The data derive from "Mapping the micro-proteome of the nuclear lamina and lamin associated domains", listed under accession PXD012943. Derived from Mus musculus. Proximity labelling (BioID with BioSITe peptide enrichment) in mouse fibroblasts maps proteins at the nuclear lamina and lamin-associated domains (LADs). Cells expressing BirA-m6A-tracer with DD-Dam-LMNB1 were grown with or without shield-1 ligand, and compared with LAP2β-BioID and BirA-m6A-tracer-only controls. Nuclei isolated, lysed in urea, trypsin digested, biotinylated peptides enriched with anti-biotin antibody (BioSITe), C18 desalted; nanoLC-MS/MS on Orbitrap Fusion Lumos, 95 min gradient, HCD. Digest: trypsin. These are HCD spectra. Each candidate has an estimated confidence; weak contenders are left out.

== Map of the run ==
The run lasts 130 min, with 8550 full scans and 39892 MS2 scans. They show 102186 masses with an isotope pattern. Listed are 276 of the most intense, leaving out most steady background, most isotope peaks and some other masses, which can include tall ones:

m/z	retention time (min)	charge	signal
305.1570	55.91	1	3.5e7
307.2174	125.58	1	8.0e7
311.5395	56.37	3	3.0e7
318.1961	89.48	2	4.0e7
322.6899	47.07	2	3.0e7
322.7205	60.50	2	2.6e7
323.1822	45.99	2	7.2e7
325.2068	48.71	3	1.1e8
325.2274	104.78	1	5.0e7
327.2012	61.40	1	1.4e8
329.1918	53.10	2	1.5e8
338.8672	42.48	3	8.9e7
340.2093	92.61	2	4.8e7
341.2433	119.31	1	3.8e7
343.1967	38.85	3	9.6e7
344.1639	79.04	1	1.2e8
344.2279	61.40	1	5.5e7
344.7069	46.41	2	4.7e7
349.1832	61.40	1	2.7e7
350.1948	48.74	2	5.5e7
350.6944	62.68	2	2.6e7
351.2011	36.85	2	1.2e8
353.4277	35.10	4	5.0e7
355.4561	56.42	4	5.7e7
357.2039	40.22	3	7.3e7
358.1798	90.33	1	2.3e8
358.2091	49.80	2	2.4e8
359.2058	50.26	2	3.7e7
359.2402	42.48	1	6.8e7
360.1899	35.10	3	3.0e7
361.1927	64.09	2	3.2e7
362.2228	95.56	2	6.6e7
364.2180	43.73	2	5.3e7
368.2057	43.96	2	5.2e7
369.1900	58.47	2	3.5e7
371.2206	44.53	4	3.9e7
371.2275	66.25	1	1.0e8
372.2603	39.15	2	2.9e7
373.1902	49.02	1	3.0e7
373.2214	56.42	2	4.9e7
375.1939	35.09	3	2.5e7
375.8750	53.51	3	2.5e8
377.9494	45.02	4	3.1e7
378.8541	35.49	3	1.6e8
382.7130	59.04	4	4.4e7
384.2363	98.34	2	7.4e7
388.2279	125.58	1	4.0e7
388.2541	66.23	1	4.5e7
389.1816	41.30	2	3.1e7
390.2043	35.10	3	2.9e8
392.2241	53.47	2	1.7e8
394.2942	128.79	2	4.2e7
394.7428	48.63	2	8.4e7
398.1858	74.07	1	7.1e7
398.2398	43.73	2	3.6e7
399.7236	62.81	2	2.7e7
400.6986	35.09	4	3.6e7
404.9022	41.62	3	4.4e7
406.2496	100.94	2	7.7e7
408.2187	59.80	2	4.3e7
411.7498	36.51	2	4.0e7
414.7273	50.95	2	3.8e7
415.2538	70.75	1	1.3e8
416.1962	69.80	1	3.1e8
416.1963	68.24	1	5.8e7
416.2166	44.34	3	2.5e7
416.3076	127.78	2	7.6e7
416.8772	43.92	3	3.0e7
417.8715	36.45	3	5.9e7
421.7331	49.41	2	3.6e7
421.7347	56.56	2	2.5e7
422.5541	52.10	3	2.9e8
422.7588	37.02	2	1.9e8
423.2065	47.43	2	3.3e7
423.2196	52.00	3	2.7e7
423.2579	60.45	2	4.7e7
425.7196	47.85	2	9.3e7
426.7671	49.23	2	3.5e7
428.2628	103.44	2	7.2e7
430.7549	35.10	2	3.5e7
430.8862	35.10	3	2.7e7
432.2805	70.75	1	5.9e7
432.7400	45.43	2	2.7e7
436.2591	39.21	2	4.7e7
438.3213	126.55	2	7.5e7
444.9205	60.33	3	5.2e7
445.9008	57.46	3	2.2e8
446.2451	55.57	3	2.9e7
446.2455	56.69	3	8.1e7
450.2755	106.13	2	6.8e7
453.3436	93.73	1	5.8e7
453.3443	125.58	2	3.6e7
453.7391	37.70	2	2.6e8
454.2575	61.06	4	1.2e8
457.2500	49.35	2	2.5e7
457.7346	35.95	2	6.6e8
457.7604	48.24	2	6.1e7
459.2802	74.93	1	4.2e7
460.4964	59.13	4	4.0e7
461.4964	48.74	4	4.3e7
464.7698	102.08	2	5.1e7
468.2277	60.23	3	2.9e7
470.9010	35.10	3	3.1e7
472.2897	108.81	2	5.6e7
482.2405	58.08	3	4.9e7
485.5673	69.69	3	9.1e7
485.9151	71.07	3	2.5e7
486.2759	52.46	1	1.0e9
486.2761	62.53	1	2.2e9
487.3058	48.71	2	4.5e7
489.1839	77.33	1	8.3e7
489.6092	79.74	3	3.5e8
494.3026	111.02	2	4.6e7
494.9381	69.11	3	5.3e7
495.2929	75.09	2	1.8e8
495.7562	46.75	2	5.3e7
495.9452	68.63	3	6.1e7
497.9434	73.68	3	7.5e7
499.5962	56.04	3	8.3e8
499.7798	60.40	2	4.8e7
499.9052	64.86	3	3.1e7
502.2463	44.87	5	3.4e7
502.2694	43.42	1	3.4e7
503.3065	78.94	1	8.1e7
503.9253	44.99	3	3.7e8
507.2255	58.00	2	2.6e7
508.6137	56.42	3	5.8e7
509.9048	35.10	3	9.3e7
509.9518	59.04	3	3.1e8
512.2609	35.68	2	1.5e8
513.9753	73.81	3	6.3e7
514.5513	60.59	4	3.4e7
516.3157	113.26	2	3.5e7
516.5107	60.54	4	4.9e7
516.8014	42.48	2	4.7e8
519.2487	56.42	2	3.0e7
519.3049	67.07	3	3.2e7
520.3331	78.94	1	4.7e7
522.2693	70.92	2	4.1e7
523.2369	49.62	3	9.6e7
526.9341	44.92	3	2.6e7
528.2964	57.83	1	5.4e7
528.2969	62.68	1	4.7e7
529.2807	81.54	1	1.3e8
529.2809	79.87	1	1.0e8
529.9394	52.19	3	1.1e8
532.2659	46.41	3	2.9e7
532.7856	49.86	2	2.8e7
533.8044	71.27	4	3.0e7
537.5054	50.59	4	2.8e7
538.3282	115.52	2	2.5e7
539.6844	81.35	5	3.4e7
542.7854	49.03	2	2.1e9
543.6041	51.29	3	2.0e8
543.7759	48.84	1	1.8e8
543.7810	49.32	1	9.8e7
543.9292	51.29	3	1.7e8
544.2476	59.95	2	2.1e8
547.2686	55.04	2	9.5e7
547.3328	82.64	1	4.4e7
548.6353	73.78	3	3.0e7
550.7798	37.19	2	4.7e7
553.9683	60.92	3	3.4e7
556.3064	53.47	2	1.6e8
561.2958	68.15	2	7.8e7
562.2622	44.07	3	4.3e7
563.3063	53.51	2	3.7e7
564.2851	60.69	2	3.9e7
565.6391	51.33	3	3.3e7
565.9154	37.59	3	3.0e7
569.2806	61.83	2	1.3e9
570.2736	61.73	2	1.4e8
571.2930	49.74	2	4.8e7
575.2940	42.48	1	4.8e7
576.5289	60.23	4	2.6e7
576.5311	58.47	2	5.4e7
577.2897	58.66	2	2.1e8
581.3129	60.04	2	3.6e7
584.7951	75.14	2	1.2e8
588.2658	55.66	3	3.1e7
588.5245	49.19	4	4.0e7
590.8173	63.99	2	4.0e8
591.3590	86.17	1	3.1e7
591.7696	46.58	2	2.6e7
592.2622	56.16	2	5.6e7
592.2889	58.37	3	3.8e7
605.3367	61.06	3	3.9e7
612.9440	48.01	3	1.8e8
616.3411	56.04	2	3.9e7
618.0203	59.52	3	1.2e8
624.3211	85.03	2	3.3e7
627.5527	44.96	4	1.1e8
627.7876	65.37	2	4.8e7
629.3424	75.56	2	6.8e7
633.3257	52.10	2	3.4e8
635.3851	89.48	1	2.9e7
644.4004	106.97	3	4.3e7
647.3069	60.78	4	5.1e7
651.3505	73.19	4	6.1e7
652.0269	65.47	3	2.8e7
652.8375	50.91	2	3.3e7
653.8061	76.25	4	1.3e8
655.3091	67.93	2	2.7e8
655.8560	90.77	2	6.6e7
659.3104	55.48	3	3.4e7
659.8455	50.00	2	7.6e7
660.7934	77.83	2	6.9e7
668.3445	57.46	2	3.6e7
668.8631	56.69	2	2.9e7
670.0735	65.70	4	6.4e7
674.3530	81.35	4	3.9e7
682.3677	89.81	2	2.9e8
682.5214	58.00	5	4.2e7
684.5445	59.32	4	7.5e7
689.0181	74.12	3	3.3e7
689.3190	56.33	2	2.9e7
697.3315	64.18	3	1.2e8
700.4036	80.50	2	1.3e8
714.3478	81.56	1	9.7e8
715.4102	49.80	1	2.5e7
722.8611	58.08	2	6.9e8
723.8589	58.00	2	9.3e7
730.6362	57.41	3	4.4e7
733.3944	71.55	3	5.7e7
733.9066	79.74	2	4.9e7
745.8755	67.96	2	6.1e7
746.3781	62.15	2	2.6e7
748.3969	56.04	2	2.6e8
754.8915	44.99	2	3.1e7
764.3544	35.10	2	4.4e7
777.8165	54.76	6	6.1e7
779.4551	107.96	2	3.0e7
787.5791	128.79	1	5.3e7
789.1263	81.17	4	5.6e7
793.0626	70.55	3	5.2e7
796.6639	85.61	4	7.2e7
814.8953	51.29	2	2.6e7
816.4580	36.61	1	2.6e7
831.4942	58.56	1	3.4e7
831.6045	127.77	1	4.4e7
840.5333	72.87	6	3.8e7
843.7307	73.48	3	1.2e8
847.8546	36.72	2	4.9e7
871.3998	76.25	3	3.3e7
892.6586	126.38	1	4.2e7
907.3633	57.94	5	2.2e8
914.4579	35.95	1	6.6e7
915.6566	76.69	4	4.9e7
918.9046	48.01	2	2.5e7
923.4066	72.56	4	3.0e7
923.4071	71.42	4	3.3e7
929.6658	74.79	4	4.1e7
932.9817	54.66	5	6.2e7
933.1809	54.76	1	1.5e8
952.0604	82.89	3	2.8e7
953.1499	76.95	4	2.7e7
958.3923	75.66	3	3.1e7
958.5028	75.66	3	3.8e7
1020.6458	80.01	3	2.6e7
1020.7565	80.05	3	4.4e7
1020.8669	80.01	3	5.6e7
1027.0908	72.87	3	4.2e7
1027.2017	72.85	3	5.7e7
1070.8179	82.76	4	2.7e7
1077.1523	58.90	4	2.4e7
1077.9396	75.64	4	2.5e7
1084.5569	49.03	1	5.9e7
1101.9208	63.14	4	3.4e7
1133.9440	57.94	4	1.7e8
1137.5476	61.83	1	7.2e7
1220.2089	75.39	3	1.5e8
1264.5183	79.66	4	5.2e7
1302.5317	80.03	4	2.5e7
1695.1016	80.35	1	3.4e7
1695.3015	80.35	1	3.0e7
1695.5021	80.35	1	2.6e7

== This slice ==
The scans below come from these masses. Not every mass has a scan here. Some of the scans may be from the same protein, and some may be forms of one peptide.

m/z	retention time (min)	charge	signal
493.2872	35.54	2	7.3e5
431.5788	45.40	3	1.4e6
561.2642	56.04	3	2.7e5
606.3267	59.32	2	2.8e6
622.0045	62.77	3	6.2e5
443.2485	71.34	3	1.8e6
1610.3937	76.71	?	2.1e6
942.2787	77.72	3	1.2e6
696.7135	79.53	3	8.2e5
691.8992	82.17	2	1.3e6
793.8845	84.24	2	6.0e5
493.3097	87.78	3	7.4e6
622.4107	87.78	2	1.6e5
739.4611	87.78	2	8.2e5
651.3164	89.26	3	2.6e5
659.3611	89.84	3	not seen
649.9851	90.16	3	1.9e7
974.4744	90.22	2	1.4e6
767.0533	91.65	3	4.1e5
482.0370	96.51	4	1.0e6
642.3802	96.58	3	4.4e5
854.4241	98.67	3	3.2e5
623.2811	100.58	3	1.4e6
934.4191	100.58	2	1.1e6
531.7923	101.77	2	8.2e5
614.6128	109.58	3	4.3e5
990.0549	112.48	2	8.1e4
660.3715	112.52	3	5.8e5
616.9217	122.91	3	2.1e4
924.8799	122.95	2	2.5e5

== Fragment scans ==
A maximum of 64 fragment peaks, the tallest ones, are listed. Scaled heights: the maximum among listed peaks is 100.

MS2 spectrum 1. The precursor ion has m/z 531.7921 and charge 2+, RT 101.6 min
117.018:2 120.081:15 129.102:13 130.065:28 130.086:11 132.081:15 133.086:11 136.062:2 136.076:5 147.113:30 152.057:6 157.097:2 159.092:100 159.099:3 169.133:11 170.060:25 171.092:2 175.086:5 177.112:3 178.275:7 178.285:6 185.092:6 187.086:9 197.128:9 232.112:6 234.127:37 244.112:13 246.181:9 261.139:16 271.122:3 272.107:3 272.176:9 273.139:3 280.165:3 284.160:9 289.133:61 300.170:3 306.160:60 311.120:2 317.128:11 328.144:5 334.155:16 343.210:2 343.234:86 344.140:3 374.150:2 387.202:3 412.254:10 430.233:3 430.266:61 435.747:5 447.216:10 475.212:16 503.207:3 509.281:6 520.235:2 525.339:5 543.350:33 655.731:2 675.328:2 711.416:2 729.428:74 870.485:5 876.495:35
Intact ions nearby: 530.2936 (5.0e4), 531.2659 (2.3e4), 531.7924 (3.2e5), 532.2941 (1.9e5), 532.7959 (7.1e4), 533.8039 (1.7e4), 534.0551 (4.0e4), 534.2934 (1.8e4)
Peak assignments: [(147.113, "y_1+"), (246.181, "y_2+"), (343.234, "y_3+"), (430.266, "y_4+"), (543.350, "y_5+"), (272.176, "y_5++"), (729.428, "y_6+"), (876.495, "y_7+"), (334.155, "b_2+"), (520.235, "b_3+"), (129.102, "y_1-H2O+"), (130.086, "y_1-NH3+"), (412.254, "y_4-H2O+"), (525.339, "y_5-H2O+"), (711.416, "y_6-H2O+"), (306.160, "a_2+"), (157.097, "internal SP-CO"), (169.133, "internal PV-CO"), (185.092, "internal SP"), (197.128, "internal PV"), (284.160, "internal SPV"), (300.170, "internal WL"), (387.202, "internal WLS"), (120.081, "imm. F"), (159.092, "imm. W")]
Best match: WFWLSPVK - 0.99
Source protein: HEAT repeat-containing protein 1 (Heatr1, G3X9B1)

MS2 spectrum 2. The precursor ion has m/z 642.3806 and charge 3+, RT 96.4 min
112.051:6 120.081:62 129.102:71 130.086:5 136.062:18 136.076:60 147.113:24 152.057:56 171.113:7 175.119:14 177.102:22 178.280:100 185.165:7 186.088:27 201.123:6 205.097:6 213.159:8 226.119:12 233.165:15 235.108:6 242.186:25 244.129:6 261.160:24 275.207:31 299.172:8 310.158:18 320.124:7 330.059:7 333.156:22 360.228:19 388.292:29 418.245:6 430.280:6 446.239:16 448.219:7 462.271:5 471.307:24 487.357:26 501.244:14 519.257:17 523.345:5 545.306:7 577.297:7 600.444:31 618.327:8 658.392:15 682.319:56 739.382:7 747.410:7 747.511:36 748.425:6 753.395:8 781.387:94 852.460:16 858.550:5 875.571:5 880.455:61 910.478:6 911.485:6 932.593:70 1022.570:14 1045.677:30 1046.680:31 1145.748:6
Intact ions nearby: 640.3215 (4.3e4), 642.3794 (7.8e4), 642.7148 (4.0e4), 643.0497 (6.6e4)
Peak assignments: [(147.113, "y_1+"), (275.207, "y_2+"), (388.292, "y_3+"), (487.357, "y_4+"), (600.444, "y_5+"), (747.511, "y_6+"), (875.571, "y_7+"), (932.593, "y_8+"), (1045.677, "y_9+"), (523.345, "y_9++"), (205.097, "b_2+"), (320.124, "b_3+"), (448.219, "b_4+"), (519.257, "b_5+"), (682.319, "b_6+"), (781.387, "b_7+"), (880.455, "b_8+"), (129.102, "y_1-H2O+"), (130.086, "y_1-NH3+"), (858.550, "y_7-NH3+"), (501.244, "b_5-H2O+"), (177.102, "a_2+"), (753.395, "a_7+"), (852.460, "a_8+"), (171.113, "internal LG"), (185.165, "internal VL-CO"), (186.088, "internal GQ"), (213.159, "internal VL"), (233.165, "internal FL-CO"), (235.108, "internal AY"), (242.186, "internal LK"), (244.129, "internal DK"), (261.160, "internal FL"), (299.172, "internal LGQ"), (333.156, "internal GQF"), (360.228, "internal FLV"), (446.239, "internal LGQF"), (462.271, "internal KAYV"), (120.081, "imm. F"), (136.076, "imm. Y"), (1046.680, "y_9+ isotope")]
Best match: GFDKAYVVLGQFLVLKK - 0.99
Source protein: Barrier-to-autointegration factor (Banf1, O54962)

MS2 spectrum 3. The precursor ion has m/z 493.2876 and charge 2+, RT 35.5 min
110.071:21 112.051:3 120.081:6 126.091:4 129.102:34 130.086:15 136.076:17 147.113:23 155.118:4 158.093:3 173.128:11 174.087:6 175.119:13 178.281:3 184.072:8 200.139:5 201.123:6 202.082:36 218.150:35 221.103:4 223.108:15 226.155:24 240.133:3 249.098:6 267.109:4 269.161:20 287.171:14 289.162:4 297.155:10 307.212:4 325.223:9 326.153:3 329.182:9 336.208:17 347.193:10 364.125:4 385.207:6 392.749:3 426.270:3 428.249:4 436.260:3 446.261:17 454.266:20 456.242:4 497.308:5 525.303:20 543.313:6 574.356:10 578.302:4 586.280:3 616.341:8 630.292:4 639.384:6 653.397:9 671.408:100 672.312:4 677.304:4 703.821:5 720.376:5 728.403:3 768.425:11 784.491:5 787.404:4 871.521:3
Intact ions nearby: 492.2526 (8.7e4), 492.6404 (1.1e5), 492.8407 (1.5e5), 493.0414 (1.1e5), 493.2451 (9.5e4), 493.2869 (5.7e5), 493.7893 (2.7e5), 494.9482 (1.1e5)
Peak assignments: [(147.113, "y_1+"), (218.150, "y_2+"), (347.193, "y_3+"), (446.261, "y_4+"), (574.356, "y_5+"), (671.408, "y_6+"), (336.208, "y_6++"), (784.491, "y_7+"), (392.749, "y_7++"), (871.521, "y_8+"), (202.082, "b_3+"), (639.384, "b_7+"), (768.425, "b_8+"), (129.102, "y_1-H2O+"), (130.086, "y_1-NH3+"), (200.139, "y_2-H2O+"), (201.123, "y_2-NH3+"), (329.182, "y_3-H2O+"), (428.249, "y_4-H2O+"), (653.397, "y_6-H2O+"), (184.072, "b_3-H2O+"), (297.155, "b_4-H2O+"), (174.087, "a_3+"), (226.155, "internal PK"), (325.223, "internal PKV"), (426.270, "internal SLPK"), (454.266, "internal PKVE"), (525.303, "internal PKVEA")]
Best match: GGSLPKVEAK - 0.99
Source protein: Nucleophosmin (Npm1, Q61937)

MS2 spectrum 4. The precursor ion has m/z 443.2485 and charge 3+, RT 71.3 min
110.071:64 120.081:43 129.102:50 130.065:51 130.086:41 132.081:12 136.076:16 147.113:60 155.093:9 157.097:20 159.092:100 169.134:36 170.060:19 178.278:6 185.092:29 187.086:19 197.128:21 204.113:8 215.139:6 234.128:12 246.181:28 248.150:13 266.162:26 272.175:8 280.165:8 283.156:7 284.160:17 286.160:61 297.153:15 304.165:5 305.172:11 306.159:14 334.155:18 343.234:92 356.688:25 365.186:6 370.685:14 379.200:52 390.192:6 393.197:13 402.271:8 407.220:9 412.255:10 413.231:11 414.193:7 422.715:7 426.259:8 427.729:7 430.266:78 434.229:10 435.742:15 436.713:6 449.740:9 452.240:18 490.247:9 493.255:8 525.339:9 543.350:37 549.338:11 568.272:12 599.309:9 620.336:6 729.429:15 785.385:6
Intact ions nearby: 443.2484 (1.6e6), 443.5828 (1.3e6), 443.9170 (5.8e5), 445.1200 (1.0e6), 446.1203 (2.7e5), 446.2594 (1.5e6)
Against scan 1, the neutral mass is about 265.15 Da heavier. Shared peaks include that scan's y_1+, y_2+, y_3+, y_4+, y_5+, y_5++ and y_6+. Shifted by that mass: scan 1's b_2+ to 599.309 (b_4+ here), b_3+ to 785.385 (b_5+ here).
Peak assignments: [(147.113, "y_1+"), (246.181, "y_2+"), (343.234, "y_3+"), (430.266, "y_4+"), (543.350, "y_5+"), (272.175, "y_5++"), (729.429, "y_6+"), (266.162, "b_2+"), (452.240, "b_3+"), (599.309, "b_4+"), (785.385, "b_5+"), (393.197, "b_5++"), (449.740, "b_6++"), (493.255, "b_7++"), (129.102, "y_1-H2O+"), (130.086, "y_1-NH3+"), (412.255, "y_4-H2O+"), (525.339, "y_5-H2O+"), (248.150, "b_2-H2O+"), (434.229, "b_3-H2O+"), (157.097, "internal SP-CO"), (169.134, "internal PV-CO"), (185.092, "internal SP"), (197.128, "internal PV"), (284.160, "internal SPV"), (306.159, "internal WF-CO"), (334.155, "internal WF"), (110.071, "imm. H"), (120.081, "imm. F"), (159.092, "imm. W")]
Best match: HKWFWLSPVK - 0.99
Source protein: HEAT repeat-containing protein 1 (Heatr1, G3X9B1)

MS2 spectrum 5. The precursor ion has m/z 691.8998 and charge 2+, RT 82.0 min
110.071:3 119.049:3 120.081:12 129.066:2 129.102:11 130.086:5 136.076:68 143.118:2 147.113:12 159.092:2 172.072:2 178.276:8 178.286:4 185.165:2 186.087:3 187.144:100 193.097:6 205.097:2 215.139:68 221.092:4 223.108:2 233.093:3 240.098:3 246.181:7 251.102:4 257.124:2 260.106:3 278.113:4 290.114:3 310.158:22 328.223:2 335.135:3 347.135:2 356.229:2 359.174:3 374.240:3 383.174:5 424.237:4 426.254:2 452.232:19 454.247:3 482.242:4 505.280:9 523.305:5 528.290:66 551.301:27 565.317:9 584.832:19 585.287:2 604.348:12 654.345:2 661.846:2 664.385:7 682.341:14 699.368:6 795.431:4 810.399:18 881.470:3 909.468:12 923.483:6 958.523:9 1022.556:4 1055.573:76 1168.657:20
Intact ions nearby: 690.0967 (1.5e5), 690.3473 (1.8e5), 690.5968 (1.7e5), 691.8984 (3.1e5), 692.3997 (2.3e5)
Peak assignments: [(147.113, "y_1+"), (246.181, "y_2+"), (374.240, "y_3+"), (505.280, "y_4+"), (604.348, "y_5+"), (958.523, "y_6+"), (1055.573, "y_7+"), (528.290, "y_7++"), (1168.657, "y_8+"), (584.832, "y_8++"), (215.139, "b_2+"), (328.223, "b_3+"), (129.102, "y_1-H2O+"), (130.086, "y_1-NH3+"), (356.229, "y_3-H2O+"), (187.144, "a_2+"), (260.106, "internal MQ"), (359.174, "internal VMQ"), (424.237, "internal PK(bio)-CO"), (426.254, "internal K(bio)V-CO"), (452.232, "internal PK(bio)"), (454.247, "internal K(bio)V"), (551.301, "internal PK(bio)V"), (565.317, "internal LPK(bio)"), (585.287, "internal K(bio)VM"), (664.385, "internal LPK(bio)V"), (682.341, "internal PK(bio)VM"), (810.399, "internal PK(bio)VMQ"), (909.468, "internal PK(bio)VMQV")]
Best match: TILPK(bio)VMQVK - 0.90
Source protein: Microfibrillar-associated protein 1A (Mfap1a, C0HKD8)

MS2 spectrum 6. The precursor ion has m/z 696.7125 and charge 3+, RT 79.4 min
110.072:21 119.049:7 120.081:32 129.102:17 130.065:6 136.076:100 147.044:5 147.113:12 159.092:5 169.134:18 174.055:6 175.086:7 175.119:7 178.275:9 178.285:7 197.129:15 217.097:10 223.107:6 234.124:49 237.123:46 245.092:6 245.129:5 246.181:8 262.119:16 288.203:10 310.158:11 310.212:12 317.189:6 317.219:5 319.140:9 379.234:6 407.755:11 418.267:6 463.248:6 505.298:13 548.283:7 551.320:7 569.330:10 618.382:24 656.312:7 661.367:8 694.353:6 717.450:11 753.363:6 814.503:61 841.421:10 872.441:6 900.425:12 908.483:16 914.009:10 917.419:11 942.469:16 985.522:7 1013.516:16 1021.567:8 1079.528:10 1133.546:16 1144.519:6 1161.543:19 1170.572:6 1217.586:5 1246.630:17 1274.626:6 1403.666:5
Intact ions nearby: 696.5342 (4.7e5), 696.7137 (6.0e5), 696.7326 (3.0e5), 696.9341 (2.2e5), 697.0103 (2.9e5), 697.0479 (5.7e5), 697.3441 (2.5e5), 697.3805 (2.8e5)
Peak assignments: [(147.113, "y_1+"), (246.181, "y_2+"), (317.219, "y_3+"), (418.267, "y_4+"), (505.298, "y_5+"), (618.382, "y_6+"), (717.450, "y_7+"), (814.503, "y_8+"), (407.755, "y_8++"), (914.009, "y_17++"), (262.119, "b_2+"), (319.140, "b_3+"), (917.419, "b_8+"), (1161.543, "b_10+"), (1274.626, "b_11+"), (129.102, "y_1-H2O+"), (245.092, "b_2-NH3+"), (1144.519, "b_10-NH3+"), (234.124, "a_2+"), (1133.546, "a_10+"), (1246.630, "a_11+"), (310.212, "internal IPV"), (569.330, "internal PVLSTA"), (120.081, "imm. F")]
Best match: NFGAQNREPFIPVLSTAVK - 0.99
Source protein: HEAT repeat-containing protein 1 (Heatr1, G3X9B1)

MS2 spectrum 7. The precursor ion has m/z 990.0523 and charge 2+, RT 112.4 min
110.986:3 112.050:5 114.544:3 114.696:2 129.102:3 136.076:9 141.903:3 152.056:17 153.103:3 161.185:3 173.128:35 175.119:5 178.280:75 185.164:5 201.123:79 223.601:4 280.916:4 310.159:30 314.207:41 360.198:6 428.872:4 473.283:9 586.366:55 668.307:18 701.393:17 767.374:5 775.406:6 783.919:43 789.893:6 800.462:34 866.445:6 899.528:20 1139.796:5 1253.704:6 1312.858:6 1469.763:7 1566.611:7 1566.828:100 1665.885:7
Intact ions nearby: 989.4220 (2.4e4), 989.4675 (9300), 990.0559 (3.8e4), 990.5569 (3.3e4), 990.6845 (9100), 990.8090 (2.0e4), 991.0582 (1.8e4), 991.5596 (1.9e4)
Peak assignments: [(175.119, "y_1+"), (360.198, "y_3+"), (473.283, "y_4+"), (586.366, "y_5+"), (701.393, "y_6+"), (800.462, "y_7+"), (899.528, "y_8+"), (1253.704, "y_9+"), (1469.763, "y_11+"), (1566.828, "y_12+"), (783.919, "y_12++"), (1665.885, "y_13+"), (201.123, "b_2+"), (314.207, "b_3+"), (775.406, "y_12-NH3++"), (173.128, "a_2+"), (668.307, "internal PSEK(bio)"), (767.374, "internal PSEK(bio)V"), (866.445, "internal PSEK(bio)VV")]
Best match: TVIVPSEK(bio)VVDLLANR - 0.90
Source protein: Rho GTPase-activating protein 21 (Arhgap21, Q6DFV3)

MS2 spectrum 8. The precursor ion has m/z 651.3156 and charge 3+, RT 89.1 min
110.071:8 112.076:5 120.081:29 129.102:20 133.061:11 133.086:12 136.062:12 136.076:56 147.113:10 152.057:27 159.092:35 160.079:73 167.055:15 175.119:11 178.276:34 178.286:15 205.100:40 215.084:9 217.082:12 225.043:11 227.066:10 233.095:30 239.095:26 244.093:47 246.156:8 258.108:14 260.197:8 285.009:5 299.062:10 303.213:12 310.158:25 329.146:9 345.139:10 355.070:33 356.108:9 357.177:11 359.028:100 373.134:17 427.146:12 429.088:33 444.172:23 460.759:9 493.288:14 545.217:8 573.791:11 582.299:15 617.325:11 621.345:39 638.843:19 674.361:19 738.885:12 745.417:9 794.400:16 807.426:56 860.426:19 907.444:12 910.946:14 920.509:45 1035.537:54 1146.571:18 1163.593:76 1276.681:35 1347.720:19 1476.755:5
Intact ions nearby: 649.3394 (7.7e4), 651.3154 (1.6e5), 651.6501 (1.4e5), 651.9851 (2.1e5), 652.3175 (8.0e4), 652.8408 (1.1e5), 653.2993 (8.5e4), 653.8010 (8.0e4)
Peak assignments: [(147.113, "y_1+"), (303.213, "y_2+"), (493.288, "y_3+"), (621.345, "y_4+"), (807.426, "y_5+"), (920.509, "y_6+"), (460.759, "y_6++"), (1035.537, "y_7+"), (1163.593, "y_8+"), (582.299, "y_8++"), (1276.681, "y_9+"), (638.843, "y_9++"), (1347.720, "y_10+"), (674.361, "y_10++"), (1476.755, "y_11+"), (738.885, "y_11++"), (860.426, "y_13++"), (910.946, "y_14++"), (233.095, "b_2+"), (129.102, "y_1-H2O+"), (1146.571, "y_8-NH3+"), (573.791, "y_8-NH3++"), (794.400, "y_12-NH3++"), (215.084, "b_2-H2O+"), (205.100, "a_2+"), (217.082, "internal TD"), (244.093, "internal DQ"), (258.108, "internal QE"), (329.146, "internal QEA"), (345.139, "internal TDQ"), (357.177, "internal IQD"), (373.134, "internal DQE"), (444.172, "internal DQEA"), (159.092, "imm. W")]
Best match: MTDQEAIQDLWQW(kyn)RK - 0.90
Source protein: Nucleophosmin (Npm1, Q61937)

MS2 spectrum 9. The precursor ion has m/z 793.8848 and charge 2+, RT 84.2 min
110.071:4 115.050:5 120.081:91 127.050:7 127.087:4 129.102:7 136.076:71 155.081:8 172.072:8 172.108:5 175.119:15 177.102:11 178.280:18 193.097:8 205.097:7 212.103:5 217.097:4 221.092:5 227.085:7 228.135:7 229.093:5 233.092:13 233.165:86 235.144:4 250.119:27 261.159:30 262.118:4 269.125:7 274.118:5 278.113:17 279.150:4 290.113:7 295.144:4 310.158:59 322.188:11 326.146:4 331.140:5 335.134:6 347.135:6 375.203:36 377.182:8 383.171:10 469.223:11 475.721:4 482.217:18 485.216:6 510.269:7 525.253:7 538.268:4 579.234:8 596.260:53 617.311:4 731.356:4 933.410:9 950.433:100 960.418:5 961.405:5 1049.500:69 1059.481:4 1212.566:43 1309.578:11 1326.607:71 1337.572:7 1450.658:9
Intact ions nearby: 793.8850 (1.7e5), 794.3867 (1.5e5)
Peak assignments: [(175.119, "y_1+"), (322.188, "y_2+"), (482.217, "y_3+"), (596.260, "y_4+"), (950.433, "y_5+"), (475.721, "y_5++"), (1049.500, "y_6+"), (525.253, "y_6++"), (1212.566, "y_7+"), (1326.607, "y_8+"), (261.159, "b_2+"), (375.203, "b_3+"), (538.268, "b_4+"), (579.234, "y_4-NH3+"), (933.410, "y_5-NH3+"), (1309.578, "y_8-NH3+"), (233.165, "a_2+"), (510.269, "a_4+"), (228.135, "internal IN"), (250.119, "internal NY-CO"), (278.113, "internal NY"), (377.182, "internal NYV"), (469.223, "internal K(bio)N"), (617.311, "internal YVK(bio)"), (731.356, "internal NYVK(bio)"), (120.081, "imm. F"), (136.076, "imm. Y")]
Best match: FINYVK(bio)NC(cam)FR - 0.90
Source protein: Nucleophosmin (Npm1, Q61937)

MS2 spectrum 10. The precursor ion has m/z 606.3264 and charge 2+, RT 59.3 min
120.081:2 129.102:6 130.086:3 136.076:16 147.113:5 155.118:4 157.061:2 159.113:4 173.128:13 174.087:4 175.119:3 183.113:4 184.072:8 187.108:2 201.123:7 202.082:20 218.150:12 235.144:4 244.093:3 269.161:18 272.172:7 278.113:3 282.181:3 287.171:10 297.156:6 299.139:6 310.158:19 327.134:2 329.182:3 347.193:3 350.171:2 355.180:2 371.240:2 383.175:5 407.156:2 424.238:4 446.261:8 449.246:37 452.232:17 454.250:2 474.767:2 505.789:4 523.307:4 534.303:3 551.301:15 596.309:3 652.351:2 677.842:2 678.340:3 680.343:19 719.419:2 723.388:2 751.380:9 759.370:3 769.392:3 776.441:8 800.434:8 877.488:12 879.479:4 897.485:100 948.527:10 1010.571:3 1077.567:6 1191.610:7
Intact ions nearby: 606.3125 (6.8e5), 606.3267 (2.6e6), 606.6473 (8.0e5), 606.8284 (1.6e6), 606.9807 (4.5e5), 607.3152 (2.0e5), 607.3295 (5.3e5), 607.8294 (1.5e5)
Against scan 3, the neutral mass is about 226.08 Da heavier. The peaks in common include scan 3's b_3+, y_1+, y_2+, y_3+ and y_4+. Moved by the same mass, divided by the ion's charge: scan 3's y_5+ to 800.434, y_6+ to 897.485, y_6++ to 449.246, y_7+ to 1010.571, y_7++ to 505.789.
Peak assignments: [(147.113, "y_1+"), (218.150, "y_2+"), (347.193, "y_3+"), (446.261, "y_4+"), (800.434, "y_5+"), (897.485, "y_6+"), (449.246, "y_6++"), (1010.571, "y_7+"), (505.789, "y_7++"), (202.082, "b_3+"), (129.102, "y_1-H2O+"), (130.086, "y_1-NH3+"), (201.123, "y_2-NH3+"), (329.182, "y_3-H2O+"), (879.479, "y_6-H2O+"), (184.072, "b_3-H2O+"), (297.156, "b_4-H2O+"), (174.087, "a_3+"), (424.238, "internal PK(bio)-CO"), (452.232, "internal PK(bio)"), (454.250, "internal K(bio)V"), (551.301, "internal PK(bio)V"), (652.351, "internal SLPK(bio)"), (680.343, "internal PK(bio)VE"), (751.380, "internal PK(bio)VEA")]
Best match: GGSLPK(bio)VEAK - 0.90
Source protein: Nucleophosmin (Npm1, Q61937)

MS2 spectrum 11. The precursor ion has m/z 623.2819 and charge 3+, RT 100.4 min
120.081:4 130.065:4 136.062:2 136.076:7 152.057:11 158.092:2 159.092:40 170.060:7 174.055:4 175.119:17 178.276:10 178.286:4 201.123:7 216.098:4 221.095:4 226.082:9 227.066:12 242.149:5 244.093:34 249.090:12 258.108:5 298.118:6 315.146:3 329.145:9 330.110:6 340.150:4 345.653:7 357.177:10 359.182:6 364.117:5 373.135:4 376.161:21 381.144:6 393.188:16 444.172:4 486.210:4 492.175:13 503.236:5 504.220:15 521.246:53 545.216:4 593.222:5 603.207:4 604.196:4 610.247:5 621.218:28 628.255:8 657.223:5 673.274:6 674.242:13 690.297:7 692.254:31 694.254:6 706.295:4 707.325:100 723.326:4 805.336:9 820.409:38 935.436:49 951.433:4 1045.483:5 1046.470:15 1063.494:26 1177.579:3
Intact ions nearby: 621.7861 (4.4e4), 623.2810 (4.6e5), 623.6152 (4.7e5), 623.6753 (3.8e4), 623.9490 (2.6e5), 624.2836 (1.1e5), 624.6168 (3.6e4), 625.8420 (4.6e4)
Peak assignments: [(175.119, "y_1+"), (393.188, "y_2+"), (521.246, "y_3+"), (707.325, "y_4+"), (820.409, "y_5+"), (935.436, "y_6+"), (1063.494, "y_7+"), (249.090, "b_2+"), (364.117, "b_3+"), (492.175, "b_4+"), (621.218, "b_5+"), (692.254, "b_6+"), (805.336, "b_7+"), (158.092, "y_1-NH3+"), (376.161, "y_2-NH3+"), (503.236, "y_3-H2O+"), (504.220, "y_3-NH3+"), (690.297, "y_4-NH3+"), (345.653, "y_4-NH3++"), (1045.483, "y_7-H2O+"), (1046.470, "y_7-NH3+"), (603.207, "b_5-H2O+"), (604.196, "b_5-NH3+"), (628.255, "b_6-CH4SO+"), (674.242, "b_6-H2O+"), (221.095, "a_2+"), (593.222, "a_5+"), (216.098, "internal DQ-CO"), (242.149, "internal IQ"), (244.093, "internal DQ"), (258.108, "internal QE"), (315.146, "internal WQ"), (329.145, "internal QEA"), (357.177, "internal IQD"), (373.135, "internal DQE"), (444.172, "internal DQEA"), (159.092, "imm. W")]
Best match: M(ox)TDQEAIQDLWQW(diox)R - 0.90
Source protein: Nucleophosmin (Npm1, Q61937)

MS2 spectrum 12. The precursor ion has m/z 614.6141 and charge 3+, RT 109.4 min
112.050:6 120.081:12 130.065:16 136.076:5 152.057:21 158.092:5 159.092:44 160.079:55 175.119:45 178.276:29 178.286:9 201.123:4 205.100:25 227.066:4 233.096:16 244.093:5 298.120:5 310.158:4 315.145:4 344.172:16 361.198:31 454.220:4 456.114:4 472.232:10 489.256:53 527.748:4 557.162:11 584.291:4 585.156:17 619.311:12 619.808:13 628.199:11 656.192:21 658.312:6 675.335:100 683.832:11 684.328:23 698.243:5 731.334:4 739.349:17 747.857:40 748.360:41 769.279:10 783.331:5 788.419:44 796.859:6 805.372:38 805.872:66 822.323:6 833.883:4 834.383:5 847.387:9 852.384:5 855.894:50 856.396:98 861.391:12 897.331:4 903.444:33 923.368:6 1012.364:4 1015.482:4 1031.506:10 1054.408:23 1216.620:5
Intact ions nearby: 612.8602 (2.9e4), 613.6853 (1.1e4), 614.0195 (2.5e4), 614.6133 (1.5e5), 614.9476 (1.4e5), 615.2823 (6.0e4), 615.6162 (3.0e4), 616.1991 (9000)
Relative to scan 8, the neutral mass is about 110.10 Da lighter. Recurring here: scan 8's b_2+. Shifted by that mass, divided by the ion's charge: scan 8's y_11++ to 683.832 (y_10++ here), y_13++ to 805.372 (y_12++ here), y_14++ to 855.894 (y_13++ here).
Peak assignments: [(175.119, "y_1+"), (361.198, "y_2+"), (489.256, "y_3+"), (675.335, "y_4+"), (788.419, "y_5+"), (903.444, "y_6+"), (1031.506, "y_7+"), (683.832, "y_10++"), (747.857, "y_11++"), (805.372, "y_12++"), (855.894, "y_13++"), (233.096, "b_2+"), (698.243, "b_6+"), (1054.408, "b_9+"), (158.092, "y_1-NH3+"), (344.172, "y_2-NH3+"), (472.232, "y_3-NH3+"), (658.312, "y_4-NH3+"), (739.349, "y_11-NH3++"), (796.859, "y_12-NH3++"), (847.387, "y_13-NH3++"), (205.100, "a_2+"), (244.093, "internal DQ"), (315.145, "internal WQ"), (159.092, "imm. W"), (748.360, "y_11++ isotope"), (805.872, "y_12++ isotope"), (856.396, "y_13++ isotope")]
Best match: MTDQEAIQDLWQWR + a sodium ion in place of a proton (+21.982 Da) (site open) - 0.90
Source protein: Nucleophosmin (Npm1, Q61937)

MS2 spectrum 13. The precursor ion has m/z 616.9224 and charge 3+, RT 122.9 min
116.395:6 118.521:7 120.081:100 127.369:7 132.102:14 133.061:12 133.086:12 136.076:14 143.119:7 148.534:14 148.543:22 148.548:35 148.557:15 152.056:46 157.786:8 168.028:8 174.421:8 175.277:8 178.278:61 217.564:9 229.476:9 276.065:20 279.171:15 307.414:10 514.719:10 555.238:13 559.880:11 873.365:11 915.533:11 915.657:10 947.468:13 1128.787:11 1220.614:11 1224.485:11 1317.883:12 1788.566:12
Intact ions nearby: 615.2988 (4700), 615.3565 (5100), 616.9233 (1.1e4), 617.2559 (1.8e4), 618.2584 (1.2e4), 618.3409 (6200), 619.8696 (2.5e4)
Peak assignments: [(132.102, "y_1+"), (279.171, "y_2+"), (276.065, "b_2+"), (1224.485, "b_9+"), (120.081, "imm. F")]
Best match: DC(cam)FGC(cam)LREWC(cam)DAFL - 0.90
Source protein: Barrier-to-autointegration factor (Banf1, O54962)

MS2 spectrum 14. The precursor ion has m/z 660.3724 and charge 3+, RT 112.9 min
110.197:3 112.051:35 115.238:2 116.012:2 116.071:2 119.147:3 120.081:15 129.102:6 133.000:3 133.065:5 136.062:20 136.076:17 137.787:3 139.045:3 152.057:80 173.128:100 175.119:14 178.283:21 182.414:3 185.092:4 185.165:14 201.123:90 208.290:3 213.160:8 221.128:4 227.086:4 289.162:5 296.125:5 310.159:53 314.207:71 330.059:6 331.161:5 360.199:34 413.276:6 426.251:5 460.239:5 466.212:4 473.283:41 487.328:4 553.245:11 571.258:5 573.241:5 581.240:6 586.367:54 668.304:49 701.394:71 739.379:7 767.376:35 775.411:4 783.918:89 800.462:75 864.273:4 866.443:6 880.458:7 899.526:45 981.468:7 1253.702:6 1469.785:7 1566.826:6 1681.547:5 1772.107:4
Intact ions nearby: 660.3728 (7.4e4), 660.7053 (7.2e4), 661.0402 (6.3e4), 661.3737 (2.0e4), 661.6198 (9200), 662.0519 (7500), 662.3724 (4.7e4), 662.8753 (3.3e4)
The same neutral mass as scan 7, at another charge. The peaks in common include that scan's y_5+, y_6+, y_7+, y_8+, y_9+, y_11+, y_12+ and y_12++.
Peak assignments: [(175.119, "y_1+"), (289.162, "y_2+"), (360.199, "y_3+"), (473.283, "y_4+"), (586.367, "y_5+"), (701.394, "y_6+"), (800.462, "y_7+"), (899.526, "y_8+"), (1253.702, "y_9+"), (1469.785, "y_11+"), (1566.826, "y_12+"), (783.918, "y_12++"), (201.123, "b_2+"), (314.207, "b_3+"), (413.276, "b_4+"), (775.411, "y_12-NH3++"), (173.128, "a_2+"), (185.092, "internal PS"), (185.165, "internal VI-CO"), (213.160, "internal VI"), (553.245, "internal SEK(bio)-H2O"), (571.258, "internal SEK(bio)"), (668.304, "internal PSEK(bio)"), (767.376, "internal PSEK(bio)V"), (866.443, "internal PSEK(bio)VV")]
Best match: TVIVPSEK(bio)VVDLLANR - 0.90
Source protein: Rho GTPase-activating protein 21 (Arhgap21, Q6DFV3)

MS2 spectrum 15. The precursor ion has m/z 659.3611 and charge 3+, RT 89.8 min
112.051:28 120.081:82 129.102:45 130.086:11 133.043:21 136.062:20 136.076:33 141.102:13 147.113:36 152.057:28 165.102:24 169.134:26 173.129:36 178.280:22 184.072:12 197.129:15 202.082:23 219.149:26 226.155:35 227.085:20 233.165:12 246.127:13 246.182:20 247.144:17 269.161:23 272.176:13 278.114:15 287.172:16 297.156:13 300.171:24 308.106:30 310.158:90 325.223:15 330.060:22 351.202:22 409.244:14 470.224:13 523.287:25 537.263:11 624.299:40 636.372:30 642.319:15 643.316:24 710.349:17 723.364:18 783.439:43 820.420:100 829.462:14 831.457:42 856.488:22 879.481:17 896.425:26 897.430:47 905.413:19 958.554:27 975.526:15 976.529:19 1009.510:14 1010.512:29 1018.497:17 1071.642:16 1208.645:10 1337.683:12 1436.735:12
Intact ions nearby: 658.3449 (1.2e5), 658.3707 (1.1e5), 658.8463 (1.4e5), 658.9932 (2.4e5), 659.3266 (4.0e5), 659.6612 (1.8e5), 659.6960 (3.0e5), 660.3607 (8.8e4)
Relative to scan 10, the neutral mass is about 764.42 Da heavier. Shared peaks include scan 10's b_3+ and y_1+. Moved by the same mass, divided by the ion's charge: scan 10's y_6++ to 831.457 (y_12++ here).
Peak assignments: [(147.113, "y_1+"), (246.182, "y_2+"), (409.244, "y_3+"), (523.287, "y_4+"), (636.372, "y_5+"), (783.439, "y_6+"), (1208.645, "y_8+"), (1337.683, "y_9+"), (831.457, "y_12++"), (202.082, "b_3+"), (129.102, "y_1-H2O+"), (130.086, "y_1-NH3+"), (879.481, "y_13-NH3++"), (184.072, "b_3-H2O+"), (297.156, "b_4-H2O+"), (325.223, "internal PKV"), (120.081, "imm. F"), (136.076, "imm. Y")]
Best match: GGSLPKVEAK(bio)FINYVK - 0.85
Source protein: Nucleophosmin (Npm1, Q61937)

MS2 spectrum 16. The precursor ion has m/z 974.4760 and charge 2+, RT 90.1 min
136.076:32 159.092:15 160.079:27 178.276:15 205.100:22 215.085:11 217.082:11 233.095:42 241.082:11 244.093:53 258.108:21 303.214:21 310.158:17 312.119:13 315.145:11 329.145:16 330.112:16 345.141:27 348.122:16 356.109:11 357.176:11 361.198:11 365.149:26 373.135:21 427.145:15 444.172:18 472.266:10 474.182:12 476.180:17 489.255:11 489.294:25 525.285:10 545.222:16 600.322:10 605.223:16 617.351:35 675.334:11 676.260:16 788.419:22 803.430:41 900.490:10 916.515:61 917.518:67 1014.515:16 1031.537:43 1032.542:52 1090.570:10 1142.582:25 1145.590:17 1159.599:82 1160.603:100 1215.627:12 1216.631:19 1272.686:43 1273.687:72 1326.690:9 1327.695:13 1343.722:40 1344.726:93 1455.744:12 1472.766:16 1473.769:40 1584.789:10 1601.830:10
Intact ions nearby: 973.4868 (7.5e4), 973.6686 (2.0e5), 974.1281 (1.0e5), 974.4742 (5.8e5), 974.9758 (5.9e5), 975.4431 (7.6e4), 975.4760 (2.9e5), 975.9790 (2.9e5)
Against scan 8, the neutral mass is about 3.99 Da lighter. Recurring here: scan 8's b_2+ and y_2+. Moved by the same mass: that scan's y_3+ to 489.294, y_4+ to 617.351, y_5+ to 803.430, y_6+ to 916.515, y_7+ to 1031.537.
Peak assignments: [(303.214, "y_2+"), (489.294, "y_3+"), (617.351, "y_4+"), (803.430, "y_5+"), (916.515, "y_6+"), (1031.537, "y_7+"), (1159.599, "y_8+"), (1272.686, "y_9+"), (1343.722, "y_10+"), (1472.766, "y_11+"), (233.095, "b_2+"), (348.122, "b_3+"), (476.180, "b_4+"), (605.223, "b_5+"), (676.260, "b_6+"), (472.266, "y_3-NH3+"), (600.322, "y_4-NH3+"), (1014.515, "y_7-NH3+"), (1142.582, "y_8-NH3+"), (1326.690, "y_10-NH3+"), (1455.744, "y_11-NH3+"), (215.085, "b_2-H2O+"), (330.112, "b_3-H2O+"), (205.100, "a_2+"), (217.082, "internal TD"), (244.093, "internal DQ"), (258.108, "internal QE"), (315.145, "internal WQ"), (329.145, "internal QEA"), (345.141, "internal TDQ"), (357.176, "internal IQD"), (373.135, "internal DQE"), (444.172, "internal DQEA"), (474.182, "internal TDQE"), (159.092, "imm. W"), (917.518, "y_6+ isotope"), (1032.542, "y_7+ isotope"), (1160.603, "y_8+ isotope"), (1327.695, "y_10-NH3+ isotope")]
Best match: MTDQEAIQDLWQWRK - 0.99
Source protein: Nucleophosmin (Npm1, Q61937)

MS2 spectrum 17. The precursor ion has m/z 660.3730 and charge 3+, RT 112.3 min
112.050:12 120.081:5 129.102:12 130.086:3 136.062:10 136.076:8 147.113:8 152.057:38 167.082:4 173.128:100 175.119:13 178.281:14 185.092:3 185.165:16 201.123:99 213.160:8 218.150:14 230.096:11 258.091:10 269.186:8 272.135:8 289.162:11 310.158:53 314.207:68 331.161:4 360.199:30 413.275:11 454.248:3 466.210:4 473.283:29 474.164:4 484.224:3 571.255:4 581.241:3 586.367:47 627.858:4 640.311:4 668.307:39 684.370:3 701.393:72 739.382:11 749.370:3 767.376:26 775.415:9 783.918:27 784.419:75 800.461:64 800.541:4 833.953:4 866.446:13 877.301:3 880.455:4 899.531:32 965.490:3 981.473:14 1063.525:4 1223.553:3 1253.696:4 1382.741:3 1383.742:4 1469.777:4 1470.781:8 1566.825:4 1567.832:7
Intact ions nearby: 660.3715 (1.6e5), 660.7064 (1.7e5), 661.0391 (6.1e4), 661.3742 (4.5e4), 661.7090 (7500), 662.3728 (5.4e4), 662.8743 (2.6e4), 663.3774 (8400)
The same precursor as scan 14. Shared peaks include scan 14's y_5+, y_6+, y_7+, y_8+, y_9+, y_11+, y_12+ and y_12++.
Peak assignments: [(175.119, "y_1+"), (289.162, "y_2+"), (360.199, "y_3+"), (473.283, "y_4+"), (586.367, "y_5+"), (701.393, "y_6+"), (800.461, "y_7+"), (899.531, "y_8+"), (1253.696, "y_9+"), (1382.741, "y_10+"), (1469.777, "y_11+"), (1566.825, "y_12+"), (783.918, "y_12++"), (201.123, "b_2+"), (314.207, "b_3+"), (413.275, "b_4+"), (272.135, "y_2-NH3+"), (684.370, "y_6-NH3+"), (173.128, "a_2+"), (167.082, "internal PS-H2O"), (185.092, "internal PS"), (185.165, "internal VI-CO"), (213.160, "internal VI"), (454.248, "internal K(bio)V"), (466.210, "internal EK(bio)-H2O"), (484.224, "internal EK(bio)"), (571.255, "internal SEK(bio)"), (668.307, "internal PSEK(bio)"), (767.376, "internal PSEK(bio)V"), (866.446, "internal PSEK(bio)VV"), (1383.742, "y_10+ isotope"), (1567.832, "y_12+ isotope")]
Best match: TVIVPSEK(bio)VVDLLANR - 0.90
Source protein: Rho GTPase-activating protein 21 (Arhgap21, Q6DFV3)

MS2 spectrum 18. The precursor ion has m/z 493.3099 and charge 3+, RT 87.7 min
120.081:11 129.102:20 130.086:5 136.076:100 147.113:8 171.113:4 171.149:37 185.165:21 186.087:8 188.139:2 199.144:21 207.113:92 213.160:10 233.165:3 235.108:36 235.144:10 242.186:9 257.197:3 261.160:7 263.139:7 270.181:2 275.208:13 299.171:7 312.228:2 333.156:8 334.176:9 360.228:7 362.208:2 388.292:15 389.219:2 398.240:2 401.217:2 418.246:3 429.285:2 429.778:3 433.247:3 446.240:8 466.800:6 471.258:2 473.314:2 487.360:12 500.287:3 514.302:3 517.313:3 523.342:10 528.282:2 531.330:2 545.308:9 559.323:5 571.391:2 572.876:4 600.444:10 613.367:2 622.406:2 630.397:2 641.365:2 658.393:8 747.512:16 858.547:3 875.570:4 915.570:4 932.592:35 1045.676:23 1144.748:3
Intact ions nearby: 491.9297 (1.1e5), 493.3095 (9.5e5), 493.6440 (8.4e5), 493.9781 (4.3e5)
Compared with scan 2, this peptide measures about 447.21 Da lighter. The peaks in common include that scan's y_3+, y_4+, y_5+, y_6+, y_7+, y_8+, y_9+ and y_9++. Shifted by that mass: that scan's b_6+ to 235.108 (b_2+ here), b_7+ to 334.176 (b_3+ here), b_8+ to 433.247 (b_4+ here).
Peak assignments: [(147.113, "y_1+"), (275.208, "y_2+"), (388.292, "y_3+"), (487.360, "y_4+"), (600.444, "y_5+"), (747.512, "y_6+"), (875.570, "y_7+"), (932.592, "y_8+"), (466.800, "y_8++"), (1045.676, "y_9+"), (523.342, "y_9++"), (1144.748, "y_10+"), (572.876, "y_10++"), (622.406, "y_11++"), (235.108, "b_2+"), (334.176, "b_3+"), (433.247, "b_4+"), (129.102, "y_1-H2O+"), (130.086, "y_1-NH3+"), (257.197, "y_2-H2O+"), (858.547, "y_7-NH3+"), (429.778, "y_7-NH3++"), (915.570, "y_8-NH3+"), (207.113, "a_2+"), (171.113, "internal LG"), (171.149, "internal VV-CO"), (185.165, "internal VL-CO"), (186.087, "internal GQ"), (199.144, "internal VV"), (213.160, "internal VL"), (233.165, "internal FL-CO"), (235.144, "internal YV-CO"), (242.186, "internal LK"), (261.160, "internal FL"), (263.139, "internal YV"), (270.181, "internal VLG"), (299.171, "internal LGQ"), (312.228, "internal VVL"), (333.156, "internal GQF"), (360.228, "internal FLV"), (362.208, "internal YVV"), (389.219, "internal QFL"), (398.240, "internal VLGQ"), (446.240, "internal LGQF"), (473.314, "internal FLVL"), (120.081, "imm. F"), (136.076, "imm. Y")]
Best match: AYVVLGQFLVLKK - 0.99
Source protein: Barrier-to-autointegration factor (Banf1, O54962)

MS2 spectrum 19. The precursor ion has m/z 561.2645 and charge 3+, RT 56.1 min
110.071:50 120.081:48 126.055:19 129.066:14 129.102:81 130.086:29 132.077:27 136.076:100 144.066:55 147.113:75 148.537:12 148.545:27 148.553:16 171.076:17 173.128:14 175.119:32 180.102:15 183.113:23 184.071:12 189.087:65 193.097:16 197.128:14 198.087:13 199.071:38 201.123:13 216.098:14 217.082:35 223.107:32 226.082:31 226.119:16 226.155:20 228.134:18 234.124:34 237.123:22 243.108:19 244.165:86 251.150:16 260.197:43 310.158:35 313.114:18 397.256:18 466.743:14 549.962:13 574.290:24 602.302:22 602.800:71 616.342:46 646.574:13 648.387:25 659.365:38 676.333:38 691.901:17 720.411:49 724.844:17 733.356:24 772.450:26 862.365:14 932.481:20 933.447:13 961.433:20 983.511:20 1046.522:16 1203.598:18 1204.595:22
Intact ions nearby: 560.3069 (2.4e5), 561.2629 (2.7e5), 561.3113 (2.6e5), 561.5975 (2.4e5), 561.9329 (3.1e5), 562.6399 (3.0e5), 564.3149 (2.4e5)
Peak assignments: [(147.113, "y_1+"), (244.165, "y_2+"), (659.365, "y_5+"), (772.450, "y_6+"), (932.481, "y_7+"), (466.743, "y_7++"), (1046.522, "y_8+"), (574.290, "y_9++"), (1204.595, "y_10+"), (602.800, "y_10++"), (676.333, "y_11++"), (733.356, "y_12++"), (217.082, "b_2+"), (129.102, "y_1-H2O+"), (130.086, "y_1-NH3+"), (226.155, "y_2-H2O+"), (724.844, "y_12-NH3++"), (199.071, "b_2-H2O+"), (313.114, "b_3-H2O+"), (189.087, "a_2+"), (120.081, "imm. F")]
Best match: DTNFGTNC(cam)IC(cam)RVPK - 0.99
Source protein: Protein BUD31 homolog (Bud31, Q6PGH1)

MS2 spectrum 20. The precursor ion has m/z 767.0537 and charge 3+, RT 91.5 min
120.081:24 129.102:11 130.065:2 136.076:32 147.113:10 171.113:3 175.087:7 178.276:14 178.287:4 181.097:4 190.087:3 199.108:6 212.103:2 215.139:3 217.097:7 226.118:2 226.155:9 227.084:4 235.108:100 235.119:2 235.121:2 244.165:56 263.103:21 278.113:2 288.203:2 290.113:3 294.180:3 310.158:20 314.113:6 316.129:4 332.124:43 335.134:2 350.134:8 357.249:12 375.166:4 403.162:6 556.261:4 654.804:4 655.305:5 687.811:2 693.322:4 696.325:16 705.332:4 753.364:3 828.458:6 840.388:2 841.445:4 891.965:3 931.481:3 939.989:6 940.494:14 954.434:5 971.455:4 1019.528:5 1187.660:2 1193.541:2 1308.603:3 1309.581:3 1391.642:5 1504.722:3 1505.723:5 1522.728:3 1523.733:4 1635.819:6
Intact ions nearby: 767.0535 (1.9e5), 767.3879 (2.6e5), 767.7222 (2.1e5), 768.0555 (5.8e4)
Peak assignments: [(147.113, "y_1+"), (244.165, "y_2+"), (357.249, "y_3+"), (939.989, "y_14++"), (263.103, "b_2+"), (350.134, "b_3+"), (129.102, "y_1-H2O+"), (226.155, "y_2-H2O+"), (931.481, "y_14-NH3++"), (332.124, "b_3-H2O+"), (403.162, "b_4-H2O+"), (235.108, "a_2+"), (171.113, "internal PT-CO"), (181.097, "internal PT-H2O"), (199.108, "internal PT"), (215.139, "internal TL"), (556.261, "internal PTLED"), (693.322, "internal PTLEDH"), (120.081, "imm. F")]
Best match: DFSAPTLEDHFNK(bio)TILPK - 0.35
Source protein: Microfibrillar-associated protein 1A (Mfap1a, C0HKD8), if the peptide is right

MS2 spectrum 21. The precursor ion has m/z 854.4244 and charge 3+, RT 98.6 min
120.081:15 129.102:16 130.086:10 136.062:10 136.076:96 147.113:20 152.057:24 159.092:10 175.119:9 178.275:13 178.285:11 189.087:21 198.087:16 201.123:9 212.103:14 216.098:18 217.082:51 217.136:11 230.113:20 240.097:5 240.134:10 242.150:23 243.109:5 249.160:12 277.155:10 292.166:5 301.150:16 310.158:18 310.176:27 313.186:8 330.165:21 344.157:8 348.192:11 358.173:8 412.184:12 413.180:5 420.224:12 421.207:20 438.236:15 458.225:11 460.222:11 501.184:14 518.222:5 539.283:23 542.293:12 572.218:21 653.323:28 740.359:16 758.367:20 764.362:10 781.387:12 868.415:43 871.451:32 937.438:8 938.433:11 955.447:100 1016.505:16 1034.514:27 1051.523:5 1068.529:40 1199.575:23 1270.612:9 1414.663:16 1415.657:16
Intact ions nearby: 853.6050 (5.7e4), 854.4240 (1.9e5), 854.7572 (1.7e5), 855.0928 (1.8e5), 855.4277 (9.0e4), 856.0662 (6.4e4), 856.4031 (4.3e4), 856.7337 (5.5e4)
Peak assignments: [(147.113, "y_1+"), (310.176, "y_2+"), (438.236, "y_3+"), (539.283, "y_4+"), (653.323, "y_5+"), (781.387, "y_6+"), (868.415, "y_7+"), (955.447, "y_8+"), (1068.529, "y_9+"), (1199.575, "y_10+"), (1270.612, "y_11+"), (1414.663, "y_13+"), (217.082, "b_2+"), (330.165, "b_3+"), (458.225, "b_4+"), (758.367, "b_7+"), (871.451, "b_8+"), (1034.514, "b_9+"), (129.102, "y_1-H2O+"), (130.086, "y_1-NH3+"), (292.166, "y_2-H2O+"), (420.224, "y_3-H2O+"), (421.207, "y_3-NH3+"), (764.362, "y_6-NH3+"), (937.438, "y_8-H2O+"), (740.359, "b_7-H2O+"), (1016.505, "b_9-H2O+"), (189.087, "a_2+"), (198.087, "internal SQ-H2O"), (201.123, "internal LS"), (212.103, "internal QT-H2O"), (216.098, "internal SQ"), (230.113, "internal QT"), (242.150, "internal LQ"), (243.109, "internal QN"), (249.160, "internal LY-CO"), (277.155, "internal LY"), (301.150, "internal TQA"), (313.186, "internal QAL"), (344.157, "internal QNT"), (348.192, "internal ALY"), (358.173, "internal QTQ"), (136.076, "imm. Y"), (1415.657, "y_13+ isotope")]
Best match: SELQTQALYIGSAMLSSQNTQYK - 0.99
Source protein: HEAT repeat-containing protein 1 (Heatr1, G3X9B1)

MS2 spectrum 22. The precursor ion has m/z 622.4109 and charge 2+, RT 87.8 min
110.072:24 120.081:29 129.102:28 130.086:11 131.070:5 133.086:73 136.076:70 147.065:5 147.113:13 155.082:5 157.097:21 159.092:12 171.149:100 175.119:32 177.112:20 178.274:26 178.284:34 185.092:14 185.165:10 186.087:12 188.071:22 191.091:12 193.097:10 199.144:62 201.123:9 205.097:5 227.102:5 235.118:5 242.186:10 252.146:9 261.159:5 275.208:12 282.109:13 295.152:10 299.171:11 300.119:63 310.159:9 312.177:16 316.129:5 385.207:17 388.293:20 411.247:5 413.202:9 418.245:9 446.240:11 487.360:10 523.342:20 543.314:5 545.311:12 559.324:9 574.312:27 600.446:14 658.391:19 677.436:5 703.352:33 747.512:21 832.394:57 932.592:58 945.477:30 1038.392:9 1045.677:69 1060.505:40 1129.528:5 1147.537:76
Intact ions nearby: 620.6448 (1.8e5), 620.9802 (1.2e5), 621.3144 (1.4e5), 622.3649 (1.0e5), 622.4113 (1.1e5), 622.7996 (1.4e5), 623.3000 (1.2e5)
Compared with scan 18, the neutral mass is about 234.10 Da lighter. The two peak together, so the shorter may have broken off the longer in the ion source. Recurring here: that scan's y_2+, y_3+, y_4+, y_5+, y_6+, y_8+, y_9+ and y_9++. Shifted by that mass: scan 18's b_4+ to 199.144 (b_2+ here).
Peak assignments: [(147.113, "y_1+"), (275.208, "y_2+"), (388.293, "y_3+"), (487.360, "y_4+"), (600.446, "y_5+"), (747.512, "y_6+"), (932.592, "y_8+"), (1045.677, "y_9+"), (523.342, "y_9++"), (199.144, "b_2+"), (129.102, "y_1-H2O+"), (130.086, "y_1-NH3+"), (171.149, "a_2+"), (299.171, "internal LGQ"), (446.240, "internal LGQF"), (120.081, "imm. F")]
Best match: VVLGQFLVLKK - 0.99
Source protein: Barrier-to-autointegration factor (Banf1, O54962)

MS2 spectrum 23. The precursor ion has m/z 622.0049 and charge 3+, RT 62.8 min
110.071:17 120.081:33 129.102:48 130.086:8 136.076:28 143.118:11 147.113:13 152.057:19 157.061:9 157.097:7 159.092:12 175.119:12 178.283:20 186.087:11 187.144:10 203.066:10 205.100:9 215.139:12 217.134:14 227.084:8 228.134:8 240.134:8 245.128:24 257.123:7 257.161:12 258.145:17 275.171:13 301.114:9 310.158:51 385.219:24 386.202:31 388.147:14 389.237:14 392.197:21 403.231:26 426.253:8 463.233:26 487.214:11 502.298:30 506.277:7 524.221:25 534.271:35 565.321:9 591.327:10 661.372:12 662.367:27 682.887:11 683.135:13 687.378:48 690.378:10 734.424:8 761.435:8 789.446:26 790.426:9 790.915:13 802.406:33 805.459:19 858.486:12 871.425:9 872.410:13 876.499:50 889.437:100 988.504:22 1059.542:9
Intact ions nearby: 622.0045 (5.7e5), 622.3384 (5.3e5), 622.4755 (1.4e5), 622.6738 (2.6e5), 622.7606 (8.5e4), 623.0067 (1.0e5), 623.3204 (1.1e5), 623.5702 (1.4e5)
Peak assignments: [(147.113, "y_1+"), (275.171, "y_2+"), (403.231, "y_3+"), (502.298, "y_4+"), (687.378, "y_6+"), (802.406, "y_7+"), (889.437, "y_8+"), (988.504, "y_9+"), (1059.542, "y_10+"), (215.139, "b_2+"), (734.424, "b_6+"), (805.459, "b_7+"), (876.499, "b_8+"), (129.102, "y_1-H2O+"), (130.086, "y_1-NH3+"), (257.161, "y_2-H2O+"), (258.145, "y_2-NH3+"), (385.219, "y_3-H2O+"), (386.202, "y_3-NH3+"), (871.425, "y_8-H2O+"), (872.410, "y_8-NH3+"), (858.486, "b_8-H2O+"), (187.144, "a_2+"), (186.087, "internal GQ"), (203.066, "internal SD"), (217.134, "internal PF-CO"), (228.134, "internal QV"), (245.128, "internal PF"), (257.123, "internal QQ"), (301.114, "internal DGQ"), (388.147, "internal SDGQ"), (392.197, "internal PFF"), (463.233, "internal PFFA"), (534.271, "internal PFFAA"), (120.081, "imm. F")]
Best match: ITKPFFAAVSDGQVQQK - 0.99
Source protein: HEAT repeat-containing protein 1 (Heatr1, G3X9B1)

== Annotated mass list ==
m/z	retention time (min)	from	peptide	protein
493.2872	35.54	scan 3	GGSLPKVEAK	Npm1
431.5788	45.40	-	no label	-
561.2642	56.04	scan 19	DTNFGTNC(cam)IC(cam)RVPK	Bud31
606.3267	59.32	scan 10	GGSLPK(bio)VEAK	Npm1
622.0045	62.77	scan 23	ITKPFFAAVSDGQVQQK	Heatr1
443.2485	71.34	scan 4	HKWFWLSPVK	Heatr1
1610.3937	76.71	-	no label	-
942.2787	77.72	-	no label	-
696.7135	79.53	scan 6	NFGAQNREPFIPVLSTAVK	Heatr1
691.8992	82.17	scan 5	TILPK(bio)VMQVK	Mfap1a
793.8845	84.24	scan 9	FINYVK(bio)NC(cam)FR	Npm1
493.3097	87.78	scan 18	AYVVLGQFLVLKK	Banf1
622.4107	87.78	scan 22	VVLGQFLVLKK	Banf1
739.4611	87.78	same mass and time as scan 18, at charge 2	AYVVLGQFLVLKK	Banf1
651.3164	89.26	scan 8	MTDQEAIQDLWQW(kyn)RK	Npm1
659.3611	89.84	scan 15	GGSLPKVEAK(bio)FINYVK	Npm1
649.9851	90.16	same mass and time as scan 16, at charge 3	MTDQEAIQDLWQWRK	Npm1
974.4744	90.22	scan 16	MTDQEAIQDLWQWRK	Npm1
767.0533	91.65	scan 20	DFSAPTLEDHFNK(bio)TILPK (only a guess)	Mfap1a, if the peptide is right
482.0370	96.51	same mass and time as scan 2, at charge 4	GFDKAYVVLGQFLVLKK	Banf1
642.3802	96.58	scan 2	GFDKAYVVLGQFLVLKK	Banf1
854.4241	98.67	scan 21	SELQTQALYIGSAMLSSQNTQYK	Heatr1
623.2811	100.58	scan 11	M(ox)TDQEAIQDLWQW(diox)R	Npm1
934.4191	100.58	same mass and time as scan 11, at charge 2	M(ox)TDQEAIQDLWQW(diox)R	Npm1
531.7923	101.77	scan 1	WFWLSPVK	Heatr1
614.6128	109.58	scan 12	MTDQEAIQDLWQWR + a sodium ion in place of a proton (+21.982 Da) (site open)	Npm1
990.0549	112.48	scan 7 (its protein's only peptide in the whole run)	TVIVPSEK(bio)VVDLLANR	Arhgap21 (rests on one peptide)
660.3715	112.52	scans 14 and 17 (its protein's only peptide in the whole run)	TVIVPSEK(bio)VVDLLANR	Arhgap21 (rests on one peptide)
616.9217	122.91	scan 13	DC(cam)FGC(cam)LREWC(cam)DAFL	Banf1
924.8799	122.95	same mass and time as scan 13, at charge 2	DC(cam)FGC(cam)LREWC(cam)DAFL	Banf1

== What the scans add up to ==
- Scans 1, 4, 6, 21 and 23: 5 peptides of HEAT repeat-containing protein 1 (Heatr1, G3X9B1). These scans cover residues 158-167, 887-909, 1110-1126 and 1679-1697 of its 2143 residues.
- Scans 2, 13, 18 and 22: 4 peptides of Barrier-to-autointegration factor (Banf1, O54962). These scans cover residues 38-54 and 76-89 of its 89 residues.
- Scans 3, 8, 9, 10, 11, 12, 15 and 16: 5 peptides of Nucleophosmin (Npm1, Q61937). These scans cover residues 256-290 of its 292 residues.